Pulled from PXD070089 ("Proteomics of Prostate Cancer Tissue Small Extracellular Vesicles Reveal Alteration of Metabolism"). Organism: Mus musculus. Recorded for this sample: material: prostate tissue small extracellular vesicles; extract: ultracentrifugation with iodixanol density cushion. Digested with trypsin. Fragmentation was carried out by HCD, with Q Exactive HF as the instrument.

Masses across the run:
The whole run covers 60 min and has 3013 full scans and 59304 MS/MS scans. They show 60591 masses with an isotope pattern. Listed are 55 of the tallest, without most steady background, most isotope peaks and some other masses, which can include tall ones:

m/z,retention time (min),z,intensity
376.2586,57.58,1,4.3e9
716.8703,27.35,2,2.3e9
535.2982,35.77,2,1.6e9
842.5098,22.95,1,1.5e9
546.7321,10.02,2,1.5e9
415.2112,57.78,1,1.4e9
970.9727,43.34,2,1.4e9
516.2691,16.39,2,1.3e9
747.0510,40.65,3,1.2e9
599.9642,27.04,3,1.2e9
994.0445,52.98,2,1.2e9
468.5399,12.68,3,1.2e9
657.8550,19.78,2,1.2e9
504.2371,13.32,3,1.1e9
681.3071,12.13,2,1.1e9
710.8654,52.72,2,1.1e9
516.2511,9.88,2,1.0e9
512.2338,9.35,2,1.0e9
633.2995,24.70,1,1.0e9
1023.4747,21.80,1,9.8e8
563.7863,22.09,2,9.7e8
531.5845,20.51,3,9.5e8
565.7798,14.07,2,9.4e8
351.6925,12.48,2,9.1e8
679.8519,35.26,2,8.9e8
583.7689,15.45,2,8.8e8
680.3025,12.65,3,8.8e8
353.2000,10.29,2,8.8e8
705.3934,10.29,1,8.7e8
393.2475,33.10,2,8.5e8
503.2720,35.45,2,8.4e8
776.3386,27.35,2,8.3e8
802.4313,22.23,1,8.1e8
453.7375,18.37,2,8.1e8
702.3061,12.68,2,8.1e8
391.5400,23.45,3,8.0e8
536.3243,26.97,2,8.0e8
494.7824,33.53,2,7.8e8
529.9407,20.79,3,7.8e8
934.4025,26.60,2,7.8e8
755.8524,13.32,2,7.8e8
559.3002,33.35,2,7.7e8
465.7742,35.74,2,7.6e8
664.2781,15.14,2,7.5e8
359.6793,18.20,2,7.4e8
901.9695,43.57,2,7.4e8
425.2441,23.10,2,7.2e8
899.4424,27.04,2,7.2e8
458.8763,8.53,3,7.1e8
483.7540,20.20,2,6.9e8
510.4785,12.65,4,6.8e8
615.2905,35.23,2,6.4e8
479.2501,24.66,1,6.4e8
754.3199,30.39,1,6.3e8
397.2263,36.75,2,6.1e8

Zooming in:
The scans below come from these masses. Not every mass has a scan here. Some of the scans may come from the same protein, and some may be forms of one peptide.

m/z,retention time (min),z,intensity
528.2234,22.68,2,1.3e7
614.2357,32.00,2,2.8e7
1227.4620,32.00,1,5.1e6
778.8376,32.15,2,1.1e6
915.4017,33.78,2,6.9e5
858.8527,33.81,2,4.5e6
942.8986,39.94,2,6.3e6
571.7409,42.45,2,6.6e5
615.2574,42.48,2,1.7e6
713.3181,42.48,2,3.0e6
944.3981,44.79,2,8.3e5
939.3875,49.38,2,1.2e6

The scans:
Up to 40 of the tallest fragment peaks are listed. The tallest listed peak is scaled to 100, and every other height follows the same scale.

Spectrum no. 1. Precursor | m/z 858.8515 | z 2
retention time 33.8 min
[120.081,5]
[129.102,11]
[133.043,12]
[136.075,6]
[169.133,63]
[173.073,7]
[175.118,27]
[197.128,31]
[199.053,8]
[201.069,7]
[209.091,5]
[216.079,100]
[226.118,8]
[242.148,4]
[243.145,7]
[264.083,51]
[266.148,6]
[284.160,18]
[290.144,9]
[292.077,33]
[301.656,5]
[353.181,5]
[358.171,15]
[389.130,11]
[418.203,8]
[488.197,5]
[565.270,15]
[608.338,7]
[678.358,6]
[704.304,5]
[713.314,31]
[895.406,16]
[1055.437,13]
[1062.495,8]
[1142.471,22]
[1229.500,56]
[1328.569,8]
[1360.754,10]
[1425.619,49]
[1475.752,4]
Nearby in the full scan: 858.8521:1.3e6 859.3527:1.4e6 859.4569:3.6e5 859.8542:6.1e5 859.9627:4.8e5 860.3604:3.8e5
Interpretation: C(+57.02)MPVSSC(+57.02)GC(+57.02)IFQDR, probability 99%
Source protein: Mucin-2 (Fcgbpl1, E9PVG8)
Annotation: 120.081 is immonium F, 133.043 is a(1), 169.133 is internal-PV-CO, 175.118 is y(1), 197.128 is internal-PV, 264.083 is a(2), 266.148 is internal-PVS-H2O, 284.160 is internal-PVS, 290.144 is y(2), 292.077 is b(2), 389.130 is b(3), 418.203 is y(3), 488.197 is b(4), 565.270 is y(4), 678.358 is y(5), 704.304 is y(12)-H2O²⁺, 713.314 is y(12)²⁺, 895.406 is y(7), 1055.437 is y(8), 1142.471 is y(9), 1229.500 is y(10), 1328.569 is y(11), 1425.619 is y(12)

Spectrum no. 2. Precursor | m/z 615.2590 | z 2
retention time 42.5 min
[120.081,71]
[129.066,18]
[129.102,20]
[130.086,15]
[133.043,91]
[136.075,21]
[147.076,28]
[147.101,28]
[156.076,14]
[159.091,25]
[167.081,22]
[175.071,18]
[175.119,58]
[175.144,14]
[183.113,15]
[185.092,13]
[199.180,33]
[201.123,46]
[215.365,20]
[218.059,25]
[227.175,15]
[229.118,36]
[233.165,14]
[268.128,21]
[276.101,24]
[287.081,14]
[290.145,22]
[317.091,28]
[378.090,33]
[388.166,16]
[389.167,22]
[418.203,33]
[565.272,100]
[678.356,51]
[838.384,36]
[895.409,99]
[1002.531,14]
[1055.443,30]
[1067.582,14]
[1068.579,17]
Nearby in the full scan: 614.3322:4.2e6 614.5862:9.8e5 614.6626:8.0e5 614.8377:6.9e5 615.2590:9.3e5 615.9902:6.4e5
Compared with scan 1, this peptide measures about 487.18 Da lighter. Shared peaks include scan 1's y(1), y(2), y(3), y(4), y(5), y(7) and y(8).
Interpretation: SSC(+57.02)GC(+57.02)IFQDR, probability 99%
Source protein: Mucin-2 (Fcgbpl1, E9PVG8)
Annotation: 120.081 is immonium F, 133.043 is immonium C(cam), 147.076 is a(2), 175.071 is b(2), 175.119 is y(1), 218.059 is internal-C(+57.02)G, 290.145 is y(2), 317.091 is b(3)-H2O, 378.090 is internal-C(+57.02)GC(+57.02), 418.203 is y(3), 565.272 is y(4), 678.356 is y(5), 838.384 is y(6), 895.409 is y(7), 1055.443 is y(8)

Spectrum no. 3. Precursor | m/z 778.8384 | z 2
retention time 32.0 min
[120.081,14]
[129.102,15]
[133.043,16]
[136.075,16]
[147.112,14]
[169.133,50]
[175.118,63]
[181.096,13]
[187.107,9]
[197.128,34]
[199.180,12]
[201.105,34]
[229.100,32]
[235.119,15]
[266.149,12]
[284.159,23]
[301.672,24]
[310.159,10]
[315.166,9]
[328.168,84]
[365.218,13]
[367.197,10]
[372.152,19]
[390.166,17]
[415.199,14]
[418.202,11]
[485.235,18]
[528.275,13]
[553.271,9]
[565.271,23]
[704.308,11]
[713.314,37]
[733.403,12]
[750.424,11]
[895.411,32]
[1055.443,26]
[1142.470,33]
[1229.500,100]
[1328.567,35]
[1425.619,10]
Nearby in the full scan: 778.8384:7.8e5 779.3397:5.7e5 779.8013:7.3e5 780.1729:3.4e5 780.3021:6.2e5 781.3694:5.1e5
Against scan 1, the neutral mass is about 160.03 Da lighter. Shared peaks include that scan's y(4), y(7), y(8), y(9), y(10), y(11), y(12) and y(12)²⁺. Moved by the same mass: scan 1's b(3) to 229.100 (b(2) here), b(4) to 328.168 (b(3) here).
Interpretation: MPVSSC(+57.02)GC(+57.02)IFQDR, probability 99%
Source protein: Mucin-2 (Fcgbpl1, E9PVG8)
Annotation: 120.081 is immonium F, 133.043 is immonium C(cam), 169.133 is internal-PV-CO, 175.118 is y(1), 187.107 is internal-VS, 197.128 is internal-PV, 201.105 is a(2), 229.100 is b(2), 266.149 is internal-PVS-H2O, 284.159 is internal-PVS, 310.159 is b(3)-H2O, 328.168 is b(3), 415.199 is b(4), 418.202 is y(3), 565.271 is y(4), 704.308 is y(12)-H2O²⁺, 713.314 is y(12)²⁺, 895.411 is y(7), 1055.443 is y(8), 1142.470 is y(9), 1229.500 is y(10), 1328.567 is y(11), 1425.619 is y(12)

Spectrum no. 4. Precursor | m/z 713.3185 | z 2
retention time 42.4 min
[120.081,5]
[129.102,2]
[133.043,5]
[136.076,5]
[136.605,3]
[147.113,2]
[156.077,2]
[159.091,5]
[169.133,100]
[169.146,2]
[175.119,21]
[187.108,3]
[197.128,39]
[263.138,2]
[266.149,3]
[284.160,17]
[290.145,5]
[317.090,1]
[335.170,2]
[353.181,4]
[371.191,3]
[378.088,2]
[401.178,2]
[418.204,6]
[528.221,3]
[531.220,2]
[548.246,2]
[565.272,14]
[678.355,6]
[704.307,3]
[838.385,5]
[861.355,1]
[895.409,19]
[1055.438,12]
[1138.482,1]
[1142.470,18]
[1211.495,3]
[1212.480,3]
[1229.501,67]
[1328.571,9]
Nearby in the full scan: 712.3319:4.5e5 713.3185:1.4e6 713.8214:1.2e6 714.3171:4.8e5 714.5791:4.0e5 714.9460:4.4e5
Compared with scan 3, the neutral mass is about 131.04 Da lighter. Shared peaks include scan 3's y(1), y(3), y(4), y(7), y(8), y(9), y(10) and y(11). Shifted by that mass: scan 3's b(3) to 197.128 (b(2) here), b(4) to 284.160 (b(3) here).
Interpretation: PVSSC(+57.02)GC(+57.02)IFQDR, probability 99%
Source protein: Mucin-2 (Fcgbpl1, E9PVG8)
Annotation: 120.081 is immonium F, 133.043 is immonium C(cam), 169.133 is a(2), 175.119 is y(1), 187.108 is internal-VS, 197.128 is b(2), 266.149 is b(3)-H2O, 284.160 is b(3), 290.145 is y(2), 353.181 is b(4)-H2O, 371.191 is b(4), 378.088 is internal-C(+57.02)GC(+57.02), 401.178 is y(3)-NH3, 418.204 is y(3), 528.221 is y(8)²⁺, 531.220 is b(5), 548.246 is y(4)-NH3, 565.272 is y(4), 678.355 is y(5), 704.307 is p-H2O²⁺, 838.385 is y(6), 861.355 is b(8), 895.409 is y(7), 1055.438 is y(8), 1142.470 is y(9), 1211.495 is y(10)-H2O, 1212.480 is y(10)-NH3, 1229.501 is y(10), 1328.571 is y(11)

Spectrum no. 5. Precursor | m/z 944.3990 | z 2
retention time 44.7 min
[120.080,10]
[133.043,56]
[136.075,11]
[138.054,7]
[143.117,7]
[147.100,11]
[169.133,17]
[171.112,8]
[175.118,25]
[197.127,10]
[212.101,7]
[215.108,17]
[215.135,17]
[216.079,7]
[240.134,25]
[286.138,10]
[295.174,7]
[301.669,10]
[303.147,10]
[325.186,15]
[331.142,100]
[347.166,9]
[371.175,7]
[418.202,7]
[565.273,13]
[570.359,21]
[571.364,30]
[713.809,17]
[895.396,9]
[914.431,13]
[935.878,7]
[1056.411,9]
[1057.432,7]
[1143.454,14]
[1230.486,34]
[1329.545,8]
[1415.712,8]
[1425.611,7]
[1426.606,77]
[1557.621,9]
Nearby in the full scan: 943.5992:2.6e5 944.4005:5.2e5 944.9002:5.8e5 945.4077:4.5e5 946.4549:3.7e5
Interpretation: no peptide assigned

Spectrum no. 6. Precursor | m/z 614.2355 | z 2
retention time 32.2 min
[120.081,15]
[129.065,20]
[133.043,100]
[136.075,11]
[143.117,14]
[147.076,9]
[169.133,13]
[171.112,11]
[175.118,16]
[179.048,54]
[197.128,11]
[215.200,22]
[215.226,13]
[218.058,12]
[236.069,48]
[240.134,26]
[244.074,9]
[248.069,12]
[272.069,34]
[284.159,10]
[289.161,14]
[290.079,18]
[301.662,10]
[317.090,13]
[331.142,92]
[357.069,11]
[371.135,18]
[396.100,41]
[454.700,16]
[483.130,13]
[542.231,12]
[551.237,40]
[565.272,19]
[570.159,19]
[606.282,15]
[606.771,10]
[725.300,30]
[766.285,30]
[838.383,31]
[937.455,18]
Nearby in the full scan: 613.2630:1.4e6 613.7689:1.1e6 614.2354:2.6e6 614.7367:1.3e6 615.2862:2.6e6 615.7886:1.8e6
Interpretation: GLC(+57.02)MPVSSC(+57.02)GC(+57.02), probability 99%
Source protein: Mucin-2 (Fcgbpl1, E9PVG8)
Annotation: 133.043 is immonium C(cam), 143.117 is a(2), 171.112 is b(2), 179.048 is y(1), 218.058 is y(2)-H2O, 236.069 is y(2), 284.159 is internal-PVS, 331.142 is b(3), 396.100 is y(3), 483.130 is y(4), 570.159 is y(5), 766.285 is y(7)

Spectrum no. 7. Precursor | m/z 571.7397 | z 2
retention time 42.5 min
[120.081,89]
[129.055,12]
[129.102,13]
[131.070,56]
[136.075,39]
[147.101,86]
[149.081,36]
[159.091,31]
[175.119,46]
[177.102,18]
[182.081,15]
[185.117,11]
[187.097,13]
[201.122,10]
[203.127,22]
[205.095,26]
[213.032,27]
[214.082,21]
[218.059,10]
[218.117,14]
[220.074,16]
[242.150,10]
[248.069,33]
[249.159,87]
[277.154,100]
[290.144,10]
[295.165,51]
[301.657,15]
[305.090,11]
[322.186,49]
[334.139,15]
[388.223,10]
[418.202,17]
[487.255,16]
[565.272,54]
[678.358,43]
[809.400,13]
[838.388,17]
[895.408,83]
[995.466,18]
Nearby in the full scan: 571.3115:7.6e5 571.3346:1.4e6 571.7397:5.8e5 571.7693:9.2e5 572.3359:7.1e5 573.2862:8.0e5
Relative to scan 2, this peptide measures about 87.04 Da lighter. Shared peaks include that scan's y(1), y(2), y(3), y(4), y(5), y(6) and y(7).
Interpretation: SC(+57.02)GC(+57.02)IFQDR, probability 99%
Source protein: Mucin-2 (Fcgbpl1, E9PVG8)
Annotation: 120.081 is immonium F, 175.119 is y(1), 220.074 is a(2), 248.069 is b(2), 290.144 is y(2), 305.090 is b(3), 418.202 is y(3), 565.272 is y(4), 678.358 is y(5), 838.388 is y(6), 895.408 is y(7)

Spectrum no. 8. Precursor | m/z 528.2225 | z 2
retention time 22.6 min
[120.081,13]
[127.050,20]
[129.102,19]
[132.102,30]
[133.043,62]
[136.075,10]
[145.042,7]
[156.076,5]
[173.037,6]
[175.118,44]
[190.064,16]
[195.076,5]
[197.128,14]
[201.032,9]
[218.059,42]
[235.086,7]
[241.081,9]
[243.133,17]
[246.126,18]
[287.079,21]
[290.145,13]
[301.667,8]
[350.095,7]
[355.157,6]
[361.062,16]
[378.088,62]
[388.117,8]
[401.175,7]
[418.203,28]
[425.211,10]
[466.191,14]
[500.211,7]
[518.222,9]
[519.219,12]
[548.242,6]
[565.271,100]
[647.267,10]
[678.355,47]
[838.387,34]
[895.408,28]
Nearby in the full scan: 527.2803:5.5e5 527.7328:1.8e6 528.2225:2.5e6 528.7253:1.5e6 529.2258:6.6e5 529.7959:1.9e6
Relative to scan 7, this peptide measures about 87.03 Da lighter. The peaks in common include scan 7's y(1), y(2), y(3), y(4), y(5), y(6) and y(7). Moved by the same mass: that scan's b(3) to 218.059 (b(2) here).
Interpretation: C(+57.02)GC(+57.02)IFQDR, probability 99%
Source protein: Mucin-2 (Fcgbpl1, E9PVG8)
Annotation: 120.081 is immonium F, 133.043 is a(1), 175.118 is y(1), 190.064 is a(2), 218.059 is b(2), 290.145 is y(2), 350.095 is a(3), 378.088 is b(3), 401.175 is y(3)-NH3, 418.203 is y(3), 519.219 is p-H2O²⁺, 548.242 is y(4)-NH3, 565.271 is y(4), 678.355 is y(5), 838.387 is y(6), 895.408 is y(7)

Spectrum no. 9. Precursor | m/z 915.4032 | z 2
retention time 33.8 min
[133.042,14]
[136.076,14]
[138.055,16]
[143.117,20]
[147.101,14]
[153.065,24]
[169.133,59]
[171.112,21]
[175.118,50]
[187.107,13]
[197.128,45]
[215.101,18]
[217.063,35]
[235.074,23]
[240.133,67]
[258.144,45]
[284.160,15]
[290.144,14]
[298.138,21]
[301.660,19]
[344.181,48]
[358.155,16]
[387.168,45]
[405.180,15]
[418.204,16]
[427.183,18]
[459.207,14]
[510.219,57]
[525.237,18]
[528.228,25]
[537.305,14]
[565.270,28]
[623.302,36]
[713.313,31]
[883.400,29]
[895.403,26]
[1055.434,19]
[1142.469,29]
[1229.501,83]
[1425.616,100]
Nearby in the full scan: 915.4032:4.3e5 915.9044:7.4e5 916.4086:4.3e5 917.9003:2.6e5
Against scan 1, this peptide measures about 113.10 Da heavier. Shared peaks include scan 1's y(3), y(4), y(7), y(8), y(9), y(10), y(12) and y(12)²⁺.
Interpretation: LC(+57.02)MPVSSC(+57.02)GC(+57.02)IFQDR, probability 90%
Source protein: Mucin-2 (Fcgbpl1, E9PVG8)
Annotation: 133.042 is immonium C(cam), 175.118 is y(1), 284.160 is internal-PVS, 290.144 is y(2), 418.204 is y(3), 528.228 is y(8)²⁺, 565.270 is y(4), 713.313 is y(12)²⁺, 895.403 is y(7), 1055.434 is y(8), 1142.469 is y(9), 1229.501 is y(10), 1425.616 is y(12)

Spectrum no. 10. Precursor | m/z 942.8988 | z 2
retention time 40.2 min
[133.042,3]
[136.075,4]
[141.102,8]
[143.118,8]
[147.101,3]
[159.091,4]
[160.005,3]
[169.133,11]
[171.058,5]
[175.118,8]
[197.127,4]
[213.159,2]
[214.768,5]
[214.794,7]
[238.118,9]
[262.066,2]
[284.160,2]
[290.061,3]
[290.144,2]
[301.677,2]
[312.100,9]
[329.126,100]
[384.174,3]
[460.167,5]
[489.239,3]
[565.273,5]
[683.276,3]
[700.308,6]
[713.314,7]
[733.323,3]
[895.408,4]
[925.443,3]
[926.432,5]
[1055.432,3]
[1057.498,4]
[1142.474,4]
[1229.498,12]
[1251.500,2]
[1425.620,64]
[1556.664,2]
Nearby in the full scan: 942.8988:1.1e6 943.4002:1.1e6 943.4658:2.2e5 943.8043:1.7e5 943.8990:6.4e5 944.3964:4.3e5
Interpretation: unassigned

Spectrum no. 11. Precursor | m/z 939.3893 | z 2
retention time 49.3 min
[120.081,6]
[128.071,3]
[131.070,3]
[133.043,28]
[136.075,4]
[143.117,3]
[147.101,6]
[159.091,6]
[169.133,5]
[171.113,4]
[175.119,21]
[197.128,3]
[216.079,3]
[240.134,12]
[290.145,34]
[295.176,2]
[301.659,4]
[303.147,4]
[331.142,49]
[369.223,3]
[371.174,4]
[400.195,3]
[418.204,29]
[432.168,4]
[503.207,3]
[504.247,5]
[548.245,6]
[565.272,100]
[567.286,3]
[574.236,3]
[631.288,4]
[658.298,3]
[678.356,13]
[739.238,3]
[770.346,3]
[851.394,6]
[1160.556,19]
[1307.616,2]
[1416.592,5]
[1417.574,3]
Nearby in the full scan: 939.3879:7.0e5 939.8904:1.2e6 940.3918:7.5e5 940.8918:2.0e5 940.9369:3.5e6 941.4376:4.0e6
Against scan 9, the neutral mass is about 47.97 Da heavier. Shared peaks include that scan's y(1), y(2), y(3) and y(4).
Interpretation: GLC(+57.02)MPVSSC(+57.02)GC(+47.98)IFQDR, probability 85%
Source protein: Mucin-2 (Fcgbpl1, E9PVG8)
Annotation: 120.081 is immonium F, 133.043 is immonium C(cam), 143.117 is a(2), 169.133 is internal-PV-CO, 171.113 is b(2), 175.119 is y(1), 197.128 is internal-PV, 290.145 is y(2), 303.147 is a(3), 331.142 is b(3), 400.195 is y(3)-H2O, 418.204 is y(3), 504.247 is internal-IFQD, 548.245 is y(4)-NH3, 565.272 is y(4), 658.298 is b(6), 678.356 is y(5), 1416.592 is y(12)

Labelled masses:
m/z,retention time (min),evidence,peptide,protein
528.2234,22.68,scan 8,C(+57.02)GC(+57.02)IFQDR,Fcgbpl1
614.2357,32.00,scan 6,GLC(+57.02)MPVSSC(+57.02)GC(+57.02),Fcgbpl1
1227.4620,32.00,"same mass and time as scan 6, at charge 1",GLC(+57.02)MPVSSC(+57.02)GC(+57.02),Fcgbpl1
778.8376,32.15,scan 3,MPVSSC(+57.02)GC(+57.02)IFQDR,Fcgbpl1
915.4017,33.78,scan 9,LC(+57.02)MPVSSC(+57.02)GC(+57.02)IFQDR,Fcgbpl1
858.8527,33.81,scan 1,C(+57.02)MPVSSC(+57.02)GC(+57.02)IFQDR,Fcgbpl1
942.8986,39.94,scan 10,unknown,-
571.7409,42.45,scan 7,SC(+57.02)GC(+57.02)IFQDR,Fcgbpl1
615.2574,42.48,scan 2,SSC(+57.02)GC(+57.02)IFQDR,Fcgbpl1
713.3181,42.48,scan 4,PVSSC(+57.02)GC(+57.02)IFQDR,Fcgbpl1
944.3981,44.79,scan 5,unknown,-
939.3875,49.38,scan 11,GLC(+57.02)MPVSSC(+57.02)GC(+47.98)IFQDR,Fcgbpl1

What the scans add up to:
- Scans 1, 2, 3, 4, 6, 7, 8, 9 and 11: 9 peptides of Mucin-2 (Fcgbpl1, E9PVG8). These scans cover residues 375-390 of its 2581 residues.